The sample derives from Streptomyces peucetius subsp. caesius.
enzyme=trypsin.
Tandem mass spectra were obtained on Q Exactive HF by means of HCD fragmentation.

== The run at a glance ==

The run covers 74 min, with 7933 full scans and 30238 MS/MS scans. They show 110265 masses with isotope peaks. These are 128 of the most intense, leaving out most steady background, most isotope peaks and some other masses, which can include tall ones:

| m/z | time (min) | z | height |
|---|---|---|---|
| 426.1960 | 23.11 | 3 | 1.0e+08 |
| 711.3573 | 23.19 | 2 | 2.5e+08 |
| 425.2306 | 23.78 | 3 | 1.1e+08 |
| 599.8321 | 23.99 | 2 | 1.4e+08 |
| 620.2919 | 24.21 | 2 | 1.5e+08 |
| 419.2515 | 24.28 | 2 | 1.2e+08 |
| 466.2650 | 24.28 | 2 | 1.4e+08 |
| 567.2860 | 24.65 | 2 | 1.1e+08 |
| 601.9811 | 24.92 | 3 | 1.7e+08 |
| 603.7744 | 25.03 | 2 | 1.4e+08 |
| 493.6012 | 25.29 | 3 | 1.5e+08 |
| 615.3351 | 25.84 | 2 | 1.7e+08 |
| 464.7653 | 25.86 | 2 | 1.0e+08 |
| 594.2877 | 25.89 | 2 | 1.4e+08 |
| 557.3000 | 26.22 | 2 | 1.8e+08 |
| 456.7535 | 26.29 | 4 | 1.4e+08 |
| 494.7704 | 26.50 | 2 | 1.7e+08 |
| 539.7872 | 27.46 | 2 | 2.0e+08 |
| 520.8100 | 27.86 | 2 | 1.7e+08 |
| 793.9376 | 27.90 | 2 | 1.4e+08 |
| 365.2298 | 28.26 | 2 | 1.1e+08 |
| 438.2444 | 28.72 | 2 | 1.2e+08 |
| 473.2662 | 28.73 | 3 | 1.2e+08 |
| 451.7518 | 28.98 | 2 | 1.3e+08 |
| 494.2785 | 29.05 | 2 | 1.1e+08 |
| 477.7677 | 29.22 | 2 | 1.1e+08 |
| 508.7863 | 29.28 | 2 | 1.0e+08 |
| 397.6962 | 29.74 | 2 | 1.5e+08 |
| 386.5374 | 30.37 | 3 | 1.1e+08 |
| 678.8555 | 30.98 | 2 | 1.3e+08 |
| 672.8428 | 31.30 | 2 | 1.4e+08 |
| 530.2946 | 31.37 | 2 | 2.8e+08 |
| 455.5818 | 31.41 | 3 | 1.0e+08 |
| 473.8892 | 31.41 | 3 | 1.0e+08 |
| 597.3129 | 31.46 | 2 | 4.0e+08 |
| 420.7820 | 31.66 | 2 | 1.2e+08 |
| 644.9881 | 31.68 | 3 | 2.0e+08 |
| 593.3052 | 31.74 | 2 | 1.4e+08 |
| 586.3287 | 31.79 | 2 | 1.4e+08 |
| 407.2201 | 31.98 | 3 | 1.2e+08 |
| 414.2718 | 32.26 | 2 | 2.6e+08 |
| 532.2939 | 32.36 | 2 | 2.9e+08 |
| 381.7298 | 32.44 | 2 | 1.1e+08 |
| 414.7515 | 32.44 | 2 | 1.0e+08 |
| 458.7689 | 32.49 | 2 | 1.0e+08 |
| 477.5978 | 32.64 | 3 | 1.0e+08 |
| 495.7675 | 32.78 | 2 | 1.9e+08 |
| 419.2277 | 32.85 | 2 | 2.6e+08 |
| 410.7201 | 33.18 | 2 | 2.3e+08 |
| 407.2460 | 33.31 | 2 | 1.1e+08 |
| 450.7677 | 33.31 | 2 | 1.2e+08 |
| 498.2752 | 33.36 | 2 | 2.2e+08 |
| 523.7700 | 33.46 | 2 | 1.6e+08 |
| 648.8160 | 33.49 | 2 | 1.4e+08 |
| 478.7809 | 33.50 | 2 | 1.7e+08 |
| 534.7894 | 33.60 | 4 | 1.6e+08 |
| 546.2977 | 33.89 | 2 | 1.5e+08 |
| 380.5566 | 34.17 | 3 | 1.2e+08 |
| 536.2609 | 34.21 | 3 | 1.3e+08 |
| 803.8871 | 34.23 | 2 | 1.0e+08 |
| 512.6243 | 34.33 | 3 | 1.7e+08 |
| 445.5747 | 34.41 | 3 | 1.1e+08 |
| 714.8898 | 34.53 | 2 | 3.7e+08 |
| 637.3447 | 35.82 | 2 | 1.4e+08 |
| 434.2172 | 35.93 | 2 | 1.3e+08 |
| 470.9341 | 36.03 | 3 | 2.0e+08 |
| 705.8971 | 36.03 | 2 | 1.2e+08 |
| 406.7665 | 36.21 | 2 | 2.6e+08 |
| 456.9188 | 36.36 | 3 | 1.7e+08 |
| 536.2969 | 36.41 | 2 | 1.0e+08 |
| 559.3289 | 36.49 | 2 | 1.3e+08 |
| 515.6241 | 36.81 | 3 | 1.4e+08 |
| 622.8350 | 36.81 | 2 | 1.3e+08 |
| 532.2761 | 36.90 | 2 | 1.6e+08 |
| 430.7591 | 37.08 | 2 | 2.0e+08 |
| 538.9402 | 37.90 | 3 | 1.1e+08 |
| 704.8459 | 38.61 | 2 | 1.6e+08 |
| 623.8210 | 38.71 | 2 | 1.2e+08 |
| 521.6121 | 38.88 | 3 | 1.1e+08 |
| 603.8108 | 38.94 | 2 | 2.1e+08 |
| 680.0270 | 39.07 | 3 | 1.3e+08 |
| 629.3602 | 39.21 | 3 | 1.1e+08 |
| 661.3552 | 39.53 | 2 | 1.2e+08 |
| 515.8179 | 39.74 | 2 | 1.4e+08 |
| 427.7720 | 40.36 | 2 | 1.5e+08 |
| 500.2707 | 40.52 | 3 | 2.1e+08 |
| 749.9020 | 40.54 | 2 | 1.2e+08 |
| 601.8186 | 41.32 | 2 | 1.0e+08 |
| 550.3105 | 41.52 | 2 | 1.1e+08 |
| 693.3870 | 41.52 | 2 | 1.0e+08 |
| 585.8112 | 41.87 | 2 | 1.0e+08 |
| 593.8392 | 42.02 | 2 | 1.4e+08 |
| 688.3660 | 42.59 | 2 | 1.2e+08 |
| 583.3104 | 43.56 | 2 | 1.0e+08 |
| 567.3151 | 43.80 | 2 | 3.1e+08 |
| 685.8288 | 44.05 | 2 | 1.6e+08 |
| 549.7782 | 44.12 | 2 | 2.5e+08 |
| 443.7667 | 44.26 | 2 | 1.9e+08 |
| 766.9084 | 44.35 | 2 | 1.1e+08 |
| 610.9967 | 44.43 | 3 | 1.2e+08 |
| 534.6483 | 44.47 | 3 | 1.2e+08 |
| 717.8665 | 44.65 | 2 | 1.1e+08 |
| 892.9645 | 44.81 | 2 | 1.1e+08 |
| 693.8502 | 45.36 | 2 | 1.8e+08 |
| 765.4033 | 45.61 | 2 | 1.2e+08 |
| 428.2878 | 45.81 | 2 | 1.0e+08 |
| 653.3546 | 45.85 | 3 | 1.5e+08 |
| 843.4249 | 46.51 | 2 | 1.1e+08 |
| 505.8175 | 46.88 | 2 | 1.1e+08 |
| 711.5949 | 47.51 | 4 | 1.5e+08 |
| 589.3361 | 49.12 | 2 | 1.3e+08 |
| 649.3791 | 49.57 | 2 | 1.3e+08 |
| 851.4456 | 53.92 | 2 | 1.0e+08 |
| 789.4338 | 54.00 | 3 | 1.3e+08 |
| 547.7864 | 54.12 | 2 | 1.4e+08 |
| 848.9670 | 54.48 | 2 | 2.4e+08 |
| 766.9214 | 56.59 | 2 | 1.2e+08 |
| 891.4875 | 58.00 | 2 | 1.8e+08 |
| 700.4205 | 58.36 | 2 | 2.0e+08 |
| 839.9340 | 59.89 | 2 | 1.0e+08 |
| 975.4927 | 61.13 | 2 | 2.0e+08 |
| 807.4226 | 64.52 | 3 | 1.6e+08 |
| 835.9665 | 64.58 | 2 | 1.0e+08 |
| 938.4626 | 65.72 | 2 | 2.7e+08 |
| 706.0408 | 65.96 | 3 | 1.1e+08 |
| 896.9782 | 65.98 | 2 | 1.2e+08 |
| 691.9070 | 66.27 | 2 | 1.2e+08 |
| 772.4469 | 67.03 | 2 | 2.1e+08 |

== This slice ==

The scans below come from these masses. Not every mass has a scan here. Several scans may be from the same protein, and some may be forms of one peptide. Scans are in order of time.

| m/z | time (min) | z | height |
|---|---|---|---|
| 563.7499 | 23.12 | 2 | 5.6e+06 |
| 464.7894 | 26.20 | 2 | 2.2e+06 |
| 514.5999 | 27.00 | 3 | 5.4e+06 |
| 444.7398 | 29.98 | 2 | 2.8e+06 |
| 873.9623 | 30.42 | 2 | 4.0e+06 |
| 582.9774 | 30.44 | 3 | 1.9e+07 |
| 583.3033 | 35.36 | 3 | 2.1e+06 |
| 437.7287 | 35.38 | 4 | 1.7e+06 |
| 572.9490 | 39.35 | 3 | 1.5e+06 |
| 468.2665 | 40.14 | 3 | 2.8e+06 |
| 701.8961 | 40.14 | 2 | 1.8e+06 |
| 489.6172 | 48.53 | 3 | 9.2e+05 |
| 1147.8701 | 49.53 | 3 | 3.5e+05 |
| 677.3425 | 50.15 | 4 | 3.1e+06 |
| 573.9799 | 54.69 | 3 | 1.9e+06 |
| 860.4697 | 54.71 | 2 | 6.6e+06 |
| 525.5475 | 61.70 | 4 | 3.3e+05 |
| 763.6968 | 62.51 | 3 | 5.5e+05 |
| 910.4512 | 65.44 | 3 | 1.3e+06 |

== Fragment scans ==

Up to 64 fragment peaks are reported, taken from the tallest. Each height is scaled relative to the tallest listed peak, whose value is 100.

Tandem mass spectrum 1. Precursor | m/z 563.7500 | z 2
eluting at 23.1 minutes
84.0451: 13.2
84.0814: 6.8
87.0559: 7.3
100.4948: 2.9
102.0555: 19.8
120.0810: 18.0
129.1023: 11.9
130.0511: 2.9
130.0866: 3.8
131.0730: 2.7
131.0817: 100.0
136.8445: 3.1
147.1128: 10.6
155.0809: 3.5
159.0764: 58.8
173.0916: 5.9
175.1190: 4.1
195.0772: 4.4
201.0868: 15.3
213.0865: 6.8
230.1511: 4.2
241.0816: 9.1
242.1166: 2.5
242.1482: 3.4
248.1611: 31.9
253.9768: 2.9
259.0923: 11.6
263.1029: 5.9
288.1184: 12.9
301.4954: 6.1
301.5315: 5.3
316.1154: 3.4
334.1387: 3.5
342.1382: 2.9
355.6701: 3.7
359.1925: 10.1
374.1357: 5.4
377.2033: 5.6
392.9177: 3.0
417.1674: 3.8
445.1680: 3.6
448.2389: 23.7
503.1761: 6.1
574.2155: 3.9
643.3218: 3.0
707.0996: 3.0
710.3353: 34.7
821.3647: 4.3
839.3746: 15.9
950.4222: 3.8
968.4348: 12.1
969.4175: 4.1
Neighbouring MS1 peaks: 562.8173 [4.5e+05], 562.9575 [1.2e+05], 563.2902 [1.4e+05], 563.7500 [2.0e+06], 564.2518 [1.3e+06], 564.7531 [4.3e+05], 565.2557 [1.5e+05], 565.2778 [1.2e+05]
Annotation:
- 147.1128: y(1)
- 248.1611: y(2)
- 377.2033: y(3)
- 448.2389: y(4)
- 710.3353: y(6)
- 355.6701: y(6)^2
- 839.3746: y(7)
- 968.4348: y(8)
- 159.0764: b(2)
- 288.1184: b(3)
- 417.1674: b(4)
- 129.1023: y(1)-H2O
- 130.0866: y(1)-NH3
- 230.1511: y(2)-H2O
- 359.1925: y(3)-H2O
- 821.3647: y(7)-H2O
- 950.4222: y(8)-H2O
- 131.0817: a(2)
- 173.0916: AE-CO internal
- 201.0868: AE internal
- 241.0816: EE-H2O internal
- 259.0923: EE internal
- 263.1029: FD internal
- 316.1154: DAE internal
- 334.1387: FDA internal
- 84.0451: immonium E-H2O
- 84.0814: immonium K-NH3
- 102.0555: immonium E
- 120.0810: immonium F
Candidate: SAEEFDAETK
Reliability: 99%

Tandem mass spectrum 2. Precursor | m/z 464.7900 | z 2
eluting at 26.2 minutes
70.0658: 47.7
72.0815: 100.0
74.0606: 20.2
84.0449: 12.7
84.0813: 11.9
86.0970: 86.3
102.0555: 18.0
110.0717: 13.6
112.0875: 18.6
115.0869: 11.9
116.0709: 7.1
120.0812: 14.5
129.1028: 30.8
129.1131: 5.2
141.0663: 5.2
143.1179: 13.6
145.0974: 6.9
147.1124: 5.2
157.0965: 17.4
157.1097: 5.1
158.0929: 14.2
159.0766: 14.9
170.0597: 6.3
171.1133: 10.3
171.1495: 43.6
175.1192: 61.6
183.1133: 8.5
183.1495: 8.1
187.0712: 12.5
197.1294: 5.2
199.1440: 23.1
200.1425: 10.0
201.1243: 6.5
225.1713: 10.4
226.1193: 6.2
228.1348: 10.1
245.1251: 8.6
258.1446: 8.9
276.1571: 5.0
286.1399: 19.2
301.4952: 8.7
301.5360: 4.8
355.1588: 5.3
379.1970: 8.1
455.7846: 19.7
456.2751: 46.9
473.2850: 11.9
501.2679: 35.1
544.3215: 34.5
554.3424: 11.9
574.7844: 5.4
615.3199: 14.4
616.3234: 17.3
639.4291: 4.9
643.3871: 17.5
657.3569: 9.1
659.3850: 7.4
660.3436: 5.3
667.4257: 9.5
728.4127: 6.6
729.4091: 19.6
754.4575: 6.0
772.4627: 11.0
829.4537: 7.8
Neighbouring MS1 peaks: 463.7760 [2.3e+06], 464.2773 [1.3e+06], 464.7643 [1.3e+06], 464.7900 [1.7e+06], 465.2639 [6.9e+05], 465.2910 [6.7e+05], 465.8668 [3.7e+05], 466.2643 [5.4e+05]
Annotation:
- 175.1192: y(1)
- 659.3850: y(6)
- 772.4627: y(7)
- 554.3424: b(5)
- 754.4575: b(7)
- 157.1097: y(1)-H2O
- 158.0929: y(1)-NH3
- 129.1131: a(1)
- 455.7846: precursor-H2O^2
- 456.2751: precursor-NH3^2
- 72.0815: immonium V
- 74.0606: immonium T
- 86.0970: immonium L/I
- 112.0875: immonium R-NH3
Candidate: RLNVAVTR
Reliability: 60%
Probable second peptide in the scan: VGEVAANIR (2+, m/z 464.77): b(2) 157.0965, b(3) 286.1399, y(4) 473.2850, y(5) 544.3215, y(6) 643.3871, y(8) 829.4537

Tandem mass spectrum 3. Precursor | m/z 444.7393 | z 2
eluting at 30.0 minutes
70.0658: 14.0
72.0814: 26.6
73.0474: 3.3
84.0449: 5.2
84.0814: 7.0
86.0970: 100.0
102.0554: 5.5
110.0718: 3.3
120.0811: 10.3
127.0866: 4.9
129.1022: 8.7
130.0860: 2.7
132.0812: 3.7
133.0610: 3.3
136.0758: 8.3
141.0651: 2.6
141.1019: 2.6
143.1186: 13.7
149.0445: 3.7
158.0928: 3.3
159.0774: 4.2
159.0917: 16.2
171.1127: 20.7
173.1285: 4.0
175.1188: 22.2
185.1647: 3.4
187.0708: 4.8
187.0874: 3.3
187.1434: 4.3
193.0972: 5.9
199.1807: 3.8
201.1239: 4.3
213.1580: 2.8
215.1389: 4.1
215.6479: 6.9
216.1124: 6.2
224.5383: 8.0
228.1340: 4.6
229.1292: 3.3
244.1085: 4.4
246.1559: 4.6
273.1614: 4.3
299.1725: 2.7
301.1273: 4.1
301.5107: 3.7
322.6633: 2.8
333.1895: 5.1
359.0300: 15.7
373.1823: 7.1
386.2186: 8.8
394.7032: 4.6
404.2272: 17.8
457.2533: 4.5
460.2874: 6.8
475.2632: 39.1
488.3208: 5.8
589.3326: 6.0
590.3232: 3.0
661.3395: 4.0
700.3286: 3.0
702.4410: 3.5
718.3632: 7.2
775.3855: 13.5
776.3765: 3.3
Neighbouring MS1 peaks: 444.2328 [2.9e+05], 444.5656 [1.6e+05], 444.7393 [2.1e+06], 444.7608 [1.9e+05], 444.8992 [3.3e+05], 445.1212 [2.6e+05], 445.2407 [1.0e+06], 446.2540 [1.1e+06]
Annotation:
- 175.1188: y(1)
- 246.1559: y(2)
- 333.1895: y(3)
- 404.2272: y(4)
- 475.2632: y(5)
- 661.3395: y(6)
- 718.3632: y(7)
- 775.3855: y(8)
- 171.1127: b(2)
- 228.1340: b(3)
- 158.0928: y(1)-NH3
- 229.1292: y(2)-NH3
- 386.2186: y(4)-H2O
- 457.2533: y(5)-H2O
- 322.6633: y(6)-NH3^2
- 143.1186: a(2)
- 141.0651: AS-H2O internal
- 159.0774: AS internal
- 216.1124: GW-CO internal
- 244.1085: GW internal
- 301.1273: GGW internal
- 86.0970: immonium L/I
- 159.0917: immonium W
Candidate: LGGWAASAR
Reliability: 99%

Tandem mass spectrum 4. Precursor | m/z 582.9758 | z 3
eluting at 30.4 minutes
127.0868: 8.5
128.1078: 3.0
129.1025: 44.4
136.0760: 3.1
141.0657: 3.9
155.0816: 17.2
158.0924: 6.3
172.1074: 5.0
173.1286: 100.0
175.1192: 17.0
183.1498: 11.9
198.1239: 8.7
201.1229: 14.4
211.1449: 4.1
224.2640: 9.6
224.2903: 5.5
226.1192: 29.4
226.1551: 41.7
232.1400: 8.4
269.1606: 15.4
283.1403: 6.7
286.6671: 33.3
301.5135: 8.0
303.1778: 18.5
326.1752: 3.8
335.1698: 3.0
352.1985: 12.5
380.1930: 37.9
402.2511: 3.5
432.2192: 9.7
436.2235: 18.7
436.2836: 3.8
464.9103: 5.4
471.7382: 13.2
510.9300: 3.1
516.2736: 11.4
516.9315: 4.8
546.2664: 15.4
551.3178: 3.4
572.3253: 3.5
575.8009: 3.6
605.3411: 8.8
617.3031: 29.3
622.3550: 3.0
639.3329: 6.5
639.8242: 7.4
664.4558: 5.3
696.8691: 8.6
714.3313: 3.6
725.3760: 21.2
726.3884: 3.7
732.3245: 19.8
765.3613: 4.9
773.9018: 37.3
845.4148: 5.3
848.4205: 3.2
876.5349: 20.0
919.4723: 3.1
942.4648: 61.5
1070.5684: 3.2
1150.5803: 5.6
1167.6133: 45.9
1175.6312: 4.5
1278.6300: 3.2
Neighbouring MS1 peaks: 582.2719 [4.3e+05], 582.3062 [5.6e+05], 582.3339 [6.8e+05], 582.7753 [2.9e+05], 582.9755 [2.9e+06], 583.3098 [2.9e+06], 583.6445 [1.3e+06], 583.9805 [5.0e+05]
Annotation:
- 175.1192: y(1)
- 232.1400: y(2)
- 303.1778: y(3)
- 432.2192: y(4)
- 546.2664: y(5)
- 617.3031: y(6)
- 732.3245: y(7)
- 845.4148: y(8)
- 942.4648: y(9)
- 471.7382: y(9)^2
- 1070.5684: y(10)
- 1167.6133: y(11)
- 696.8691: y(13)^2
- 725.3760: y(14)^2
- 773.9018: y(15)^2
- 516.2736: y(15)^3
- 201.1229: b(2)
- 158.0924: y(1)-NH3
- 1150.5803: y(11)-NH3
- 575.8009: y(11)-NH3^2
- 1278.6300: y(12)-NH3
- 639.3329: y(12)-H2O^2
- 639.8242: y(12)-NH3^2
- 173.1286: a(2)
- 127.0868: PG-CO internal
- 155.0816: PG internal
- 183.1498: LP-CO internal
- 198.1239: PQ-CO internal
- 211.1449: LP internal
- 226.1192: PQ internal
- 226.1551: PK internal
- 283.1403: GPQ internal
- 380.1930: PGPQ internal
- 551.3178: PKPLD internal
- 605.3411: PGPQPK internal
- 622.3550: PKPLDA internal
Candidate: SLPGPQPKPLDANEAGR
Reliability: 99%

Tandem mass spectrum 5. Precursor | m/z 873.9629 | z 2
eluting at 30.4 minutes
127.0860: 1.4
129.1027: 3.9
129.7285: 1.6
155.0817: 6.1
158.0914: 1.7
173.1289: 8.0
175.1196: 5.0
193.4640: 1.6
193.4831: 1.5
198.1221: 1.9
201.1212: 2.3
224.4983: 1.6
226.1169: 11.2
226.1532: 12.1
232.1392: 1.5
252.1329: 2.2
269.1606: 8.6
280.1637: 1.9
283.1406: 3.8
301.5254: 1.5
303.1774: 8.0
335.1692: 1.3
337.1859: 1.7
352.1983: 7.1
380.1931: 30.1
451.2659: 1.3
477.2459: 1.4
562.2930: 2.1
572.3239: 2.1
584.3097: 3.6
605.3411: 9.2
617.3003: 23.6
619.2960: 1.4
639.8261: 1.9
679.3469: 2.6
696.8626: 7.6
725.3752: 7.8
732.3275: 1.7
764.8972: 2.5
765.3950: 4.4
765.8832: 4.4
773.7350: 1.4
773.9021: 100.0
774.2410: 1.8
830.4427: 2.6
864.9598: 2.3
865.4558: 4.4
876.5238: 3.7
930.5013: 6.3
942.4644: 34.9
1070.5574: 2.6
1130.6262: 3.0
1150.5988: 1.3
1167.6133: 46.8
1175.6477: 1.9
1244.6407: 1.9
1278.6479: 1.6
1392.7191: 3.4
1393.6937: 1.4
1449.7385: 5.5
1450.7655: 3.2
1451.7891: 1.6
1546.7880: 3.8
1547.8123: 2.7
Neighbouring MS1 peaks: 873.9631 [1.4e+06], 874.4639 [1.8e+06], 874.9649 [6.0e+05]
The same neutral mass as scan 4, at another charge and at about the same time. Shared peaks include that scan's y(6), y(7), y(9), y(10), y(11), y(13)^2, y(14)^2 and y(15)^2.
Annotation:
- 175.1196: y(1)
- 232.1392: y(2)
- 303.1774: y(3)
- 617.3003: y(6)
- 732.3275: y(7)
- 942.4644: y(9)
- 1070.5574: y(10)
- 1167.6133: y(11)
- 584.3097: y(11)^2
- 1392.7191: y(13)
- 696.8626: y(13)^2
- 1449.7385: y(14)
- 725.3752: y(14)^2
- 1546.7880: y(15)
- 773.9021: y(15)^2
- 830.4427: y(16)^2
- 201.1212: b(2)
- 1130.6262: b(11)
- 158.0914: y(1)-NH3
- 1278.6479: y(12)-NH3
- 639.8261: y(12)-NH3^2
- 764.8972: y(15)-H2O^2
- 765.3950: y(15)-NH3^2
- 280.1637: b(3)-H2O
- 337.1859: b(4)-H2O
- 562.2930: b(6)-H2O
- 173.1289: a(2)
- 864.9598: precursor-H2O^2
- 865.4558: precursor-NH3^2
- 127.0860: PG-CO internal
- 155.0817: PG internal
- 198.1221: PQ-CO internal
- 226.1169: PQ internal
- 226.1532: PK internal
- 252.1329: PGP internal
- 283.1406: GPQ internal
- 380.1931: PGPQ internal
- 451.2659: PQPK internal
- 477.2459: PGPQP internal
- 605.3411: PGPQPK internal
Candidate: SLPGPQPKPLDANEAGR
Reliability: 99%

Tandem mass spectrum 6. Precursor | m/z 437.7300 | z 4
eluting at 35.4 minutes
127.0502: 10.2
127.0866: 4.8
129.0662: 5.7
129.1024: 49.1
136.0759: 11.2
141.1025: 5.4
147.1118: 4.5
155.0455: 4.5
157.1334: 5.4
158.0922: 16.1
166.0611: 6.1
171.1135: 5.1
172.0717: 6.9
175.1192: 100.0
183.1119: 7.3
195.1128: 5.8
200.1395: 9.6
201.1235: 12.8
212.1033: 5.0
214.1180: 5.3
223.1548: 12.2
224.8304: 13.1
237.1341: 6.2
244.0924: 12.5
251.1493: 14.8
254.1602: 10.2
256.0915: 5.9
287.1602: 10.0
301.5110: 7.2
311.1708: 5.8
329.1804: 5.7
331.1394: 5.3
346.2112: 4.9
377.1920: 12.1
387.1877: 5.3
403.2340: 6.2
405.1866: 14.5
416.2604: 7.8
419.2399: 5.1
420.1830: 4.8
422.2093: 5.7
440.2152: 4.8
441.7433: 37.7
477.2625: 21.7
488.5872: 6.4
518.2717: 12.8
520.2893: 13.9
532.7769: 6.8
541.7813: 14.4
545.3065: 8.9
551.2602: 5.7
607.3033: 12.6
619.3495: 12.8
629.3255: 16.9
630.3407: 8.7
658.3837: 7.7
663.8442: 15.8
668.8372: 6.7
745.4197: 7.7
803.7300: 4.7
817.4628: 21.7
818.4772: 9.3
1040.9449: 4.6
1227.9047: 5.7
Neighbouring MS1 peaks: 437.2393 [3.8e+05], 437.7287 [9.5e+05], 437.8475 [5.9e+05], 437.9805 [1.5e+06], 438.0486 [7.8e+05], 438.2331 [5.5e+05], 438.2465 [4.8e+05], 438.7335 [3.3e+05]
Annotation:
- 175.1192: y(1)
- 403.2340: y(3)
- 629.3255: y(5)
- 441.7433: y(7)^2
- 477.2625: y(8)^2
- 541.7813: y(9)^2
- 607.3033: y(10)^2
- 663.8442: y(11)^2
- 488.5872: y(12)^3
- 172.0717: b(2)
- 158.0922: y(1)-NH3
- 532.7769: y(9)-H2O^2
- 155.0455: b(2)-NH3
- 405.1866: b(4)-NH3
- 518.2717: b(5)-NH3
- 223.1548: IH-CO internal
- 251.1493: IH internal
- 254.1602: PR internal
Candidate: GNIHIMEAPRPELDR
Reliability: 99%

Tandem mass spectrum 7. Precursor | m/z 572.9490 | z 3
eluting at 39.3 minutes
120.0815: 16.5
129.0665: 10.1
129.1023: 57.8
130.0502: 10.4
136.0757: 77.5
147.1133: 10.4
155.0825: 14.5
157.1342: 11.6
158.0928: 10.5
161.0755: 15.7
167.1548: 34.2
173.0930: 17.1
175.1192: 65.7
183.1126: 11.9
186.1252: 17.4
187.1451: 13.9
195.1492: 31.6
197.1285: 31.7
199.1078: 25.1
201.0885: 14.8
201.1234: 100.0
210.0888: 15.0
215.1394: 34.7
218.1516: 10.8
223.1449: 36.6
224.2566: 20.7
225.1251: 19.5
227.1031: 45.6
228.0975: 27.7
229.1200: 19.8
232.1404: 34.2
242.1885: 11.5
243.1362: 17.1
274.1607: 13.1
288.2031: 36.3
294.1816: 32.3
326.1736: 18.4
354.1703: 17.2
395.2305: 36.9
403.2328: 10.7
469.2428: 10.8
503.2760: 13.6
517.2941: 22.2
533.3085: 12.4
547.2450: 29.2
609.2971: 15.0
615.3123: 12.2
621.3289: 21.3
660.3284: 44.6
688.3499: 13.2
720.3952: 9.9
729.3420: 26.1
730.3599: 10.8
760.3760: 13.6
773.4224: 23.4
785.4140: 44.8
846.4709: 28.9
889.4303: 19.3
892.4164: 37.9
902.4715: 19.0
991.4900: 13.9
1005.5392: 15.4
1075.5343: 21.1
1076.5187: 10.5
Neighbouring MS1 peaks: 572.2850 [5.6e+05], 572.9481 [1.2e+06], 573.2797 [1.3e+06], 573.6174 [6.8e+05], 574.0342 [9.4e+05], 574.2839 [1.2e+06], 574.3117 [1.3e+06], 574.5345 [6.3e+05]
Annotation: no assignments
Candidate: none found

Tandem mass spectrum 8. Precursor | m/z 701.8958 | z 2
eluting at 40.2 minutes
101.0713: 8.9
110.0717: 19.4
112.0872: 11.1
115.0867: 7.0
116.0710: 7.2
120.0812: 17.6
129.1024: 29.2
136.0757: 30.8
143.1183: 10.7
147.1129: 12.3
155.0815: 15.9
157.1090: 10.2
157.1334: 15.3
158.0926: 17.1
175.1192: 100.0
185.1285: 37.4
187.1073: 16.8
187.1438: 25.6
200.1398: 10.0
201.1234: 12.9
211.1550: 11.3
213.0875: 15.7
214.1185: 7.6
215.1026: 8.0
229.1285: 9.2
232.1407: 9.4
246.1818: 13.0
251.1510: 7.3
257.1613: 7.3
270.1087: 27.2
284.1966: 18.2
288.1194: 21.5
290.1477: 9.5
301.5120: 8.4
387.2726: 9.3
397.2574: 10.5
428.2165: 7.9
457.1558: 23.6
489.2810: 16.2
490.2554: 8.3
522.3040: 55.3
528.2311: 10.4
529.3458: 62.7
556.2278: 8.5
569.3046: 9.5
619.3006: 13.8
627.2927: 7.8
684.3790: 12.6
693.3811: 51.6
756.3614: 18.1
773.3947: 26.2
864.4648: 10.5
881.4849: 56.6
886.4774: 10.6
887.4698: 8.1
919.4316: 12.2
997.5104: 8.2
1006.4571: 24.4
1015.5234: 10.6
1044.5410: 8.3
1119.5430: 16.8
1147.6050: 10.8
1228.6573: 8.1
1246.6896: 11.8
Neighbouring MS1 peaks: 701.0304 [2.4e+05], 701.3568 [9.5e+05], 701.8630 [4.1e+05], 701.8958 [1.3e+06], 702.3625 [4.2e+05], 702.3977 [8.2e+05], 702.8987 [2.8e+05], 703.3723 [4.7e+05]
Annotation:
- 175.1192: y(1)
- 522.3040: y(4)
- 1147.6050: y(11)
- 1246.6896: y(12)
- 881.4849: b(9)
- 1044.5410: b(10)
- 1228.6573: b(12)
- 157.1090: y(1)-H2O
- 158.0926: y(1)-NH3
- 229.1285: y(2)-NH3
- 864.4648: b(9)-NH3
- 693.3811: precursor-NH3^2
- 112.0872: immonium R-NH3
- 136.0757: immonium Y
Candidate: RVAGPALTDYIAR
Reliability: 90%

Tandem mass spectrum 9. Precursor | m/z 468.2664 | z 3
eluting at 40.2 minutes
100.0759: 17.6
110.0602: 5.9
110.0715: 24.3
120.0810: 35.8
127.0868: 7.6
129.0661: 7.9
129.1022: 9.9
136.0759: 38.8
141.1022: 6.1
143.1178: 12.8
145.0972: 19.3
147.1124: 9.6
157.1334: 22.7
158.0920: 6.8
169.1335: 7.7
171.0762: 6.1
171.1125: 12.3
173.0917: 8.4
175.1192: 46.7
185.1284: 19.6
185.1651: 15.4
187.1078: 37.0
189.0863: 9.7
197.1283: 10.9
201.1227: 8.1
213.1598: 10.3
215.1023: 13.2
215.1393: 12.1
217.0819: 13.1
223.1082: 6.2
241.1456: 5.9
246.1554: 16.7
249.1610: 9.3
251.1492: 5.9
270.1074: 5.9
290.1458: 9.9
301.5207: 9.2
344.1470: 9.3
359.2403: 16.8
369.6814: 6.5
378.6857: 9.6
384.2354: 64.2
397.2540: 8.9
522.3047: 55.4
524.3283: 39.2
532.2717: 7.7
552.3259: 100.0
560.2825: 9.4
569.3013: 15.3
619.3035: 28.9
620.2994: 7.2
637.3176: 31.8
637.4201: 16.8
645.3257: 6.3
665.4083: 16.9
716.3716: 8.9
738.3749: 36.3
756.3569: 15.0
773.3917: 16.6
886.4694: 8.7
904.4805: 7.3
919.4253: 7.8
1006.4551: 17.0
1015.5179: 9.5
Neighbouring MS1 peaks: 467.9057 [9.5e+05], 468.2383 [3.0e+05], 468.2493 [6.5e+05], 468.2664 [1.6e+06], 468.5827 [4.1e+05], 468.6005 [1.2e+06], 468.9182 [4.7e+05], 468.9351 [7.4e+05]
Annotation:
- 175.1192: y(1)
- 246.1554: y(2)
- 359.2403: y(3)
- 522.3047: y(4)
- 738.3749: y(6)
- 384.2354: b(4)
- 241.1456: b(5)^2
- 552.3259: b(6)
- 665.4083: b(7)
- 158.0920: y(1)-NH3
- 620.2994: y(5)-NH3
- 904.4805: y(8)-H2O
- 120.0810: b(2)-NH3^2
- 524.3283: a(6)
- 129.0661: AG internal
- 143.1178: VA-CO internal
- 157.1334: AL-CO internal
- 171.1125: VA internal
- 185.1284: AL internal
- 189.0863: TD-CO internal
- 197.1283: LT-H2O internal
- 215.1393: LT internal
- 217.0819: TD internal
- 136.0759: immonium Y
Candidate: RVAGPALTDYIAR
Reliability: 99%

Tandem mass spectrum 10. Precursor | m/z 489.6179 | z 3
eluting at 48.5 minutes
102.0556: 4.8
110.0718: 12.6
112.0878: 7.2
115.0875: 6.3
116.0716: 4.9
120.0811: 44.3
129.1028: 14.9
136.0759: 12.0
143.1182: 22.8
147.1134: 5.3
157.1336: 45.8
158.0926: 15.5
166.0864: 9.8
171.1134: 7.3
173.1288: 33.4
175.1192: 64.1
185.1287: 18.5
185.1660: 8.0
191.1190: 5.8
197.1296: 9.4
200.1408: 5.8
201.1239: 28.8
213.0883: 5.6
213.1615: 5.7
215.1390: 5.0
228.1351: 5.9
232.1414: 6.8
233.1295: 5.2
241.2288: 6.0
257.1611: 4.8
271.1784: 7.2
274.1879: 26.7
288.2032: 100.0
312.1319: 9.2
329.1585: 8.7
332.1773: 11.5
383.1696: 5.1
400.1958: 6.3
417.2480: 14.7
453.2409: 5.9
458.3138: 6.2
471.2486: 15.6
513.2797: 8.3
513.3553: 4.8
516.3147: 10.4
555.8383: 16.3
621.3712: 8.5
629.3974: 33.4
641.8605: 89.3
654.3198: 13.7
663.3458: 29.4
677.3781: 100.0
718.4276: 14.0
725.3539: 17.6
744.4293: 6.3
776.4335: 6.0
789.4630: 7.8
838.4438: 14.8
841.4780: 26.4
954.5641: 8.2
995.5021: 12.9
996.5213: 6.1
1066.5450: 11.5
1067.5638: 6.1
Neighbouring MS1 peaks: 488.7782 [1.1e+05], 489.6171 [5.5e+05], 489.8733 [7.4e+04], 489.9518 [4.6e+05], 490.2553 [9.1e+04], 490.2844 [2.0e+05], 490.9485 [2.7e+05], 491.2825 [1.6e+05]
Annotation:
- 175.1192: y(1)
- 288.2032: y(2)
- 417.2480: y(3)
- 516.3147: y(4)
- 629.3974: y(5)
- 744.4293: y(6)
- 841.4780: y(7)
- 954.5641: y(8)
- 555.8383: y(9)^2
- 641.8605: y(11)^2
- 677.3781: y(12)^2
- 185.1287: b(2)
- 513.2797: b(5)
- 838.4438: b(8)
- 158.0926: y(1)-NH3
- 271.1784: y(2)-NH3
- 157.1336: a(2)
- 185.1660: LV-CO internal
- 213.0883: PD internal
- 213.1615: LV internal
- 329.1585: GDR internal
- 400.1958: AGDR internal
- 102.0556: immonium E
- 112.0878: immonium R-NH3
Candidate: LAGDRIPDLVEIR
Reliability: 99%

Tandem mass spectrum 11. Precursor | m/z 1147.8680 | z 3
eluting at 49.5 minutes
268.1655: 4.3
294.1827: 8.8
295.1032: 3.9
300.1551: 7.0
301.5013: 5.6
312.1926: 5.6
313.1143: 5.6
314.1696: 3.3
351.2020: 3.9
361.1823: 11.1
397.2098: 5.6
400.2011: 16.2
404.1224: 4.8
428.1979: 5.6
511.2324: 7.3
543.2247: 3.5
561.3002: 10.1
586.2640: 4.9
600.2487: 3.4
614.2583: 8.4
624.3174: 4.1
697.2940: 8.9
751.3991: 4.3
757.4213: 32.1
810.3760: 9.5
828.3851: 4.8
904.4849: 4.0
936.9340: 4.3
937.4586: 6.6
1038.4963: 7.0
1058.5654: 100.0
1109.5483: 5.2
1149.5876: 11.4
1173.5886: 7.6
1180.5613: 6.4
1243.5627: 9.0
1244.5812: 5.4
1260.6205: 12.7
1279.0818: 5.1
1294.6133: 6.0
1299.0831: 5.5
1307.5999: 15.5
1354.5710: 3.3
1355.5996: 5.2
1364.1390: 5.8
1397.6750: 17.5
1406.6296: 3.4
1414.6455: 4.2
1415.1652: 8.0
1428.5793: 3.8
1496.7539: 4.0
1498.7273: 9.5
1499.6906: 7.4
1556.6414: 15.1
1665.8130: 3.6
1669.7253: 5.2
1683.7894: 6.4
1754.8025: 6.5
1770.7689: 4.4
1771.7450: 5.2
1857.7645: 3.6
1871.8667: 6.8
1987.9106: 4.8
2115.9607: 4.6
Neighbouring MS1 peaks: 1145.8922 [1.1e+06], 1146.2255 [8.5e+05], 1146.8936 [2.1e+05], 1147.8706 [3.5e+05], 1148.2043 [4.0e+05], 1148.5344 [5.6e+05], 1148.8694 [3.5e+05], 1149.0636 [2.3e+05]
Annotation:
- 361.1823: y(3)
- 561.3002: y(5)
- 757.4213: y(7)
- 904.4849: y(8)
- 1058.5654: y(10)
- 1173.5886: y(11)
- 1260.6205: y(12)
- 1397.6750: y(13)
- 1496.7539: y(14)
- 1871.8667: y(17)
- 1243.5627: y(23)^2
- 1279.0818: y(24)^2
- 1307.5999: y(25)^2
- 1364.1390: y(26)^2
- 404.1224: b(4)
- 614.2583: b(6)
- 828.3851: b(8)
- 1299.0831: y(25)-NH3^2
- 697.2940: b(7)-H2O
- 810.3760: b(8)-H2O
- 586.2640: a(6)
- 268.1655: GPI internal
- 294.1827: PIT-H2O internal
- 312.1926: PIT internal
- 428.1979: C[Carbamidomethyl]GPI internal
Candidate: ADC[Carbamidomethyl]GPITIGAGSNIQDNC[Carbamidomethyl]TVHSDPGFPVTVGER
Reliability: 99%

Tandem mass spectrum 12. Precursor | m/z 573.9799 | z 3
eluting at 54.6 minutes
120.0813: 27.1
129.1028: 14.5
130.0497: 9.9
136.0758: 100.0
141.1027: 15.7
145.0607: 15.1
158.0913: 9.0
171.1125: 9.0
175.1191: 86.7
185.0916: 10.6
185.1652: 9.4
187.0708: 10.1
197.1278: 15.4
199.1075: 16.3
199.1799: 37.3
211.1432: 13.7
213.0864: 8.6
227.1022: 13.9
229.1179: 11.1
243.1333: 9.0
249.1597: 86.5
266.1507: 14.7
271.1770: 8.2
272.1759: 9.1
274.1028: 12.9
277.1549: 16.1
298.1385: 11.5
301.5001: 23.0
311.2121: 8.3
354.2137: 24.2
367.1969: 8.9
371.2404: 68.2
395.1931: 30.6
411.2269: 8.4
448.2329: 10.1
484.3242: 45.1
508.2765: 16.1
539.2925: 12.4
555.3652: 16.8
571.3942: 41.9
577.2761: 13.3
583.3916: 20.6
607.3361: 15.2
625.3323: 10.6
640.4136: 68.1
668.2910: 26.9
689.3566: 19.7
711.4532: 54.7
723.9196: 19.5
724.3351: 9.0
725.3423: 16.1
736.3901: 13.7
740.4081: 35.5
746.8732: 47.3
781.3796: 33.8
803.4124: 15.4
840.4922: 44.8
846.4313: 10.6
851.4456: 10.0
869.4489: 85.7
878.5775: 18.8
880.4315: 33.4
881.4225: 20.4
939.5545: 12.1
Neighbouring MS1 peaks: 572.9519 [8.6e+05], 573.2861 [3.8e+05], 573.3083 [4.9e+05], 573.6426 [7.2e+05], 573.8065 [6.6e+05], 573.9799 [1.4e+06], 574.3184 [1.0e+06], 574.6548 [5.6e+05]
Annotation:
- 175.1191: y(1)
- 371.2404: y(3)
- 484.3242: y(4)
- 583.3916: y(5)
- 640.4136: y(6)
- 711.4532: y(7)
- 840.4922: y(8)
- 939.5545: y(9)
- 723.9196: y(14)^2
- 145.0607: b(2)
- 274.1028: b(3)
- 668.2910: b(7)
- 781.3796: b(8)
- 158.0913: y(1)-NH3
- 354.2137: y(3)-NH3
- 266.1507: PPA internal
- 298.1385: PAE internal
- 395.1931: EPPA internal
- 411.2269: PAEL internal
- 508.2765: PPAEL internal
Candidate: SGEPPAELVEAGVLPVR
Reliability: 99%

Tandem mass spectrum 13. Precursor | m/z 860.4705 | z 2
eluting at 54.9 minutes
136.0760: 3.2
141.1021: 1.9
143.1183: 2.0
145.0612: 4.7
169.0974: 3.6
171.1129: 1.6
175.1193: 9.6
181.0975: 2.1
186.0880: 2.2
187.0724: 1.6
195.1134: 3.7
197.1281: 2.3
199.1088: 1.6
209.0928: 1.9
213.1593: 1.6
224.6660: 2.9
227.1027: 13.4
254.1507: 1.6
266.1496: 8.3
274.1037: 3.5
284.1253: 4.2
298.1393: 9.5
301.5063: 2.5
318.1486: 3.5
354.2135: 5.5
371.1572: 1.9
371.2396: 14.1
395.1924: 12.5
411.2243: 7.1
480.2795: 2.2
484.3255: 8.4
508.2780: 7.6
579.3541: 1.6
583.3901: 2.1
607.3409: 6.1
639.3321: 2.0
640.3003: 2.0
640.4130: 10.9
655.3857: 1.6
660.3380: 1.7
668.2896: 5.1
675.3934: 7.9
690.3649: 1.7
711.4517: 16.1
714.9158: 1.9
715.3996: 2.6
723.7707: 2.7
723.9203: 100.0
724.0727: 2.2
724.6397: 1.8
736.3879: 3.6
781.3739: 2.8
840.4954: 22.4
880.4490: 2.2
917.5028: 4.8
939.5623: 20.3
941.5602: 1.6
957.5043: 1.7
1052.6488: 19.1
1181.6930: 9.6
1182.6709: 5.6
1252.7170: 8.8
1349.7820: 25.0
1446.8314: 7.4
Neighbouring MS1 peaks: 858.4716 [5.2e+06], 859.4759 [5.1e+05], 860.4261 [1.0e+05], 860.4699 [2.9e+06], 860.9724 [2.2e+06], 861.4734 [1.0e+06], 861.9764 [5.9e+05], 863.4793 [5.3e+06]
The same neutral mass as scan 12, in a different charge state and at about the same time. The peaks in common include scan 12's y(3), y(4), y(5), y(6), y(7), y(8), y(9) and y(14)^2.
Annotation:
- 175.1193: y(1)
- 371.2396: y(3)
- 484.3255: y(4)
- 583.3901: y(5)
- 640.4130: y(6)
- 711.4517: y(7)
- 840.4954: y(8)
- 939.5623: y(9)
- 1052.6488: y(10)
- 1181.6930: y(11)
- 1252.7170: y(12)
- 1349.7820: y(13)
- 675.3934: y(13)^2
- 1446.8314: y(14)
- 723.9203: y(14)^2
- 145.0612: b(2)
- 274.1037: b(3)
- 371.1572: b(4)
- 668.2896: b(7)
- 781.3739: b(8)
- 880.4490: b(9)
- 354.2135: y(3)-NH3
- 714.9158: y(14)-H2O^2
- 141.1021: PA-CO internal
- 169.0974: PA internal
- 187.0724: GE internal
- 195.1134: PP internal
- 197.1281: PV internal
- 199.1088: EP-CO internal
- 209.0928: EP-H2O internal
- 213.1593: LV internal
- 227.1027: EP internal
- 266.1496: PPA internal
- 284.1253: GEP internal
- 298.1393: PAE internal
- 395.1924: EPPA internal
- 411.2243: PAEL internal
- 508.2780: PPAEL internal
- 639.3321: PAELVE internal
Candidate: SGEPPAELVEAGVLPVR
Reliability: 99%

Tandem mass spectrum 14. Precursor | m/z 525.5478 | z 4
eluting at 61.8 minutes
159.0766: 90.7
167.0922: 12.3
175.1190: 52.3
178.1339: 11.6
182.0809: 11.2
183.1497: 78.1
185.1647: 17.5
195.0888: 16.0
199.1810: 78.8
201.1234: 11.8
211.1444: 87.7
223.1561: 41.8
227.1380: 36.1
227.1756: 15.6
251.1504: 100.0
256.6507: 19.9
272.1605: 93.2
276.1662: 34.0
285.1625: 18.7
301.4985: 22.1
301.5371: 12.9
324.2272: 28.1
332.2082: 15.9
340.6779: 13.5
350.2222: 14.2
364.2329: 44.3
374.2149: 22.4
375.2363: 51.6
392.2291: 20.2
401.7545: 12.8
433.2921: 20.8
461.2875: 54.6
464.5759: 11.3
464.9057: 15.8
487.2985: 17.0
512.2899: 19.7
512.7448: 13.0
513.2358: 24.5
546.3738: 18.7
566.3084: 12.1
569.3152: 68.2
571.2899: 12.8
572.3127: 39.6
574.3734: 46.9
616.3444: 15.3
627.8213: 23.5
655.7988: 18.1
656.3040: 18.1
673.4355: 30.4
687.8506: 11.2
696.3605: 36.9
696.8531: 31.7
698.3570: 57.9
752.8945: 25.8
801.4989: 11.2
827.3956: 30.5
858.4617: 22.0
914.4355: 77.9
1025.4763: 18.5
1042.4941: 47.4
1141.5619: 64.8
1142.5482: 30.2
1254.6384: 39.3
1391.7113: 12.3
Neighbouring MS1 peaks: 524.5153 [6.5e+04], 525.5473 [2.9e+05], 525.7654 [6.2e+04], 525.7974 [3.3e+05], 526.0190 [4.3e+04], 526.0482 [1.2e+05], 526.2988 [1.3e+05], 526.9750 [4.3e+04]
Annotation:
- 175.1190: y(1)
- 276.1662: y(2)
- 375.2363: y(3)
- 512.2899: y(4)
- 256.6507: y(4)^2
- 569.3152: y(5)
- 285.1625: y(5)^2
- 698.3570: y(6)
- 827.3956: y(7)
- 914.4355: y(8)
- 1042.4941: y(9)
- 1141.5619: y(10)
- 571.2899: y(10)^2
- 1254.6384: y(11)
- 627.8213: y(11)^2
- 1391.7113: y(12)
- 696.3605: y(12)^2
- 464.5759: y(12)^3
- 752.8945: y(13)^2
- 572.3127: y(15)^3
- 159.0766: b(2)
- 272.1605: b(3)
- 340.6779: y(6)-H2O^2
- 1025.4763: y(9)-NH3
- 512.7448: y(9)-H2O^2
- 513.2358: y(9)-NH3^2
- 687.8506: y(12)-NH3^2
- 167.0922: GH-CO internal
- 183.1497: LP-CO internal
- 195.0888: GH internal
- 199.1810: LL-CO internal
- 201.1234: VT internal
- 211.1444: LP internal
- 223.1561: LH-CO internal
- 227.1756: LL internal
- 251.1504: LH internal
- 324.2272: LLP internal
- 364.2329: LLH internal
- 461.2875: PLLH internal
- 574.3734: PLLHL internal
- 673.4355: PLLHLV internal
- 464.9057: y(12)^3 M+1
Candidate: SALLPLLHLVQSEEGHVTR
Reliability: 99%

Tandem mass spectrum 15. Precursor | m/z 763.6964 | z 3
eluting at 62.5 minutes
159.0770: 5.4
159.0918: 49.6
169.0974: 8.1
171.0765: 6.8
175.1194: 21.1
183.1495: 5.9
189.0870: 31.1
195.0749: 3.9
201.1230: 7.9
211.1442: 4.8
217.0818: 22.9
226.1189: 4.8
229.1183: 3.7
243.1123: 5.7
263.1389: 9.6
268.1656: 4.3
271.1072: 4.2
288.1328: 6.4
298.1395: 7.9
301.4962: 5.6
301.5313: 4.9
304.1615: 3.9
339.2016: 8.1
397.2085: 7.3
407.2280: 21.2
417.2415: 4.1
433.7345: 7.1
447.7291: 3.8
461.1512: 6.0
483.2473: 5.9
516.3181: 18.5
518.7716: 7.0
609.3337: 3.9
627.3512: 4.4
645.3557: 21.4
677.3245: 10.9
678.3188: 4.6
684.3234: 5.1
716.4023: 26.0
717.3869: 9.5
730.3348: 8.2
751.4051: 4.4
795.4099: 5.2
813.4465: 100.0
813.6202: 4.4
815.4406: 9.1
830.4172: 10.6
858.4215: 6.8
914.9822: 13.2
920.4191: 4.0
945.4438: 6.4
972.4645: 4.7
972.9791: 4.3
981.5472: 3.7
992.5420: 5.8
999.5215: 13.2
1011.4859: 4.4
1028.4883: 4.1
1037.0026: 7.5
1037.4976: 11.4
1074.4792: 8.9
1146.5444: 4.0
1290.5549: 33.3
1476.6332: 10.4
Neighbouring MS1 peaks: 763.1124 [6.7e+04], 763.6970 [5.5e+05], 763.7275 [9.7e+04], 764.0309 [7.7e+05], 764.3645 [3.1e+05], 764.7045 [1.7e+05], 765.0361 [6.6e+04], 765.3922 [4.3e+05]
Annotation:
- 175.1194: y(1)
- 304.1615: y(2)
- 417.2415: y(3)
- 516.3181: y(4)
- 645.3557: y(5)
- 716.4023: y(6)
- 813.4465: y(7)
- 407.2280: y(7)^2
- 999.5215: y(8)
- 858.4215: y(13)^2
- 914.9822: y(14)^2
- 1037.0026: y(16)^2
- 217.0818: b(2)
- 461.1512: b(4)
- 730.3348: b(6)
- 1290.5549: b(10)
- 1476.6332: b(11)
- 627.3512: y(5)-H2O
- 1028.4883: y(16)-NH3^2
- 189.0870: a(2)
- 169.0974: PA internal
- 201.1230: DI-CO internal
- 229.1183: DI internal
- 298.1395: PAE internal
- 397.2085: PAEV internal
- 159.0918: immonium W
- 1037.4976: y(16)^2 M+1
Candidate: SEEDIRINW[Dioxidation]DWPAEVLER
Reliability: 60%

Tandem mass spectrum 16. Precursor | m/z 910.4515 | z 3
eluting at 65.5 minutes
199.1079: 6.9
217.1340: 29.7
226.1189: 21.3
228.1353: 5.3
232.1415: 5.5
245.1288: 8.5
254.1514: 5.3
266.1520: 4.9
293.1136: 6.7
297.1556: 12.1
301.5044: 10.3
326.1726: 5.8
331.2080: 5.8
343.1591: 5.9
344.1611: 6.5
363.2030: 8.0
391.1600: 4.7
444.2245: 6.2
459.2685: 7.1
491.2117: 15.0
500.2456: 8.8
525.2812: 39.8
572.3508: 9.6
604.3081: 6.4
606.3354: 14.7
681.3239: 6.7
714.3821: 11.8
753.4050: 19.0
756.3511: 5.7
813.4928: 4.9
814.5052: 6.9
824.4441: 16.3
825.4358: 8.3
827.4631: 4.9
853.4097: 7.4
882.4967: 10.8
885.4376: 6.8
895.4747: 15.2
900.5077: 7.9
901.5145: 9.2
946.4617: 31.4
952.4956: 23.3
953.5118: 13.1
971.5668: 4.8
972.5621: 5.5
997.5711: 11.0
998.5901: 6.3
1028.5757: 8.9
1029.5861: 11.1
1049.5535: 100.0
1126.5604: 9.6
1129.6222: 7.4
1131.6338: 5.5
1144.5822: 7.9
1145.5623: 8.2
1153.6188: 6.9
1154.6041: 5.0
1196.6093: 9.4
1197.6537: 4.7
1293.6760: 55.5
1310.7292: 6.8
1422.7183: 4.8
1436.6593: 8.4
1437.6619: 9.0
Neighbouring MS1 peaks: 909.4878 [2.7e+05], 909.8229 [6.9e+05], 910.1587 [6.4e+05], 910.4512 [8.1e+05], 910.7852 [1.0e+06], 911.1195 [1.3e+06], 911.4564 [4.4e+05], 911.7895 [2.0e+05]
Annotation:
- 232.1415: y(2)
- 331.2080: y(3)
- 459.2685: y(4)
- 606.3354: y(5)
- 753.4050: y(6)
- 824.4441: y(7)
- 895.4747: y(8)
- 952.4956: y(9)
- 1049.5535: y(10)
- 525.2812: y(10)^2
- 1196.6093: y(11)
- 1293.6760: y(12)
- 1422.7183: y(13)
- 1145.5623: y(22)^2
- 228.1353: b(3)
- 343.1591: b(4)
- 681.3239: b(8)
- 946.4617: b(11)
- 1144.5822: b(13)
- 1436.6593: b(15)
- 1126.5604: b(13)-H2O
- 199.1079: PT internal
- 217.1340: PF-CO internal
- 226.1189: PGA internal
- 245.1288: PF internal
- 266.1520: PPA internal
- 293.1136: YE internal
- 297.1556: PGAA internal
- 363.2030: PPPA internal
- 444.2245: PGAAF internal
- 491.2117: PTYE internal
- 1437.6619: b(15) M+1
Candidate: LGGDPSGPPPAPTYEPFPGAAFFQVGR
Reliability: 99%

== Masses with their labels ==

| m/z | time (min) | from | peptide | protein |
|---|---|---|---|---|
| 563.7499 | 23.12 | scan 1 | SAEEFDAETK | - |
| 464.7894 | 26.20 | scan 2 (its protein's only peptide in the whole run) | RLNVAVTR (uncertain) | DUF3320 domain-containing protein (A0ABY6IEC8), if the peptide is right (rests on one peptide) |
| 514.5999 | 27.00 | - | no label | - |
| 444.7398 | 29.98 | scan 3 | LGGWAASAR | - |
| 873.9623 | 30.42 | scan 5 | SLPGPQPKPLDANEAGR | - |
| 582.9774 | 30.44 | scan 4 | SLPGPQPKPLDANEAGR | - |
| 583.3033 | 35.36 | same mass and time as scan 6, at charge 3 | GNIHIMEAPRPELDR | - |
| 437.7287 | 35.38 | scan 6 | GNIHIMEAPRPELDR | - |
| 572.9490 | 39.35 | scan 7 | no label | - |
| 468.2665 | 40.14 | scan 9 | RVAGPALTDYIAR | - |
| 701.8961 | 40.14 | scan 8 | RVAGPALTDYIAR | - |
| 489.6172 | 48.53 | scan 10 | LAGDRIPDLVEIR | - |
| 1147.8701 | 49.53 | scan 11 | ADC[Carbamidomethyl]GPITIGAGSNIQDNC[Carbamidomethyl]TVHSDPGFPVTVGER | - |
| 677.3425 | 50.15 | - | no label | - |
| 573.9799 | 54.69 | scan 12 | SGEPPAELVEAGVLPVR | - |
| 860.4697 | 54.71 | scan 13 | SGEPPAELVEAGVLPVR | - |
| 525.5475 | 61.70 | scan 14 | SALLPLLHLVQSEEGHVTR | - |
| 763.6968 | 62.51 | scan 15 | SEEDIRINW[Dioxidation]DWPAEVLER (uncertain) | - |
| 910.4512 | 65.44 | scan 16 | LGGDPSGPPPAPTYEPFPGAAFFQVGR | - |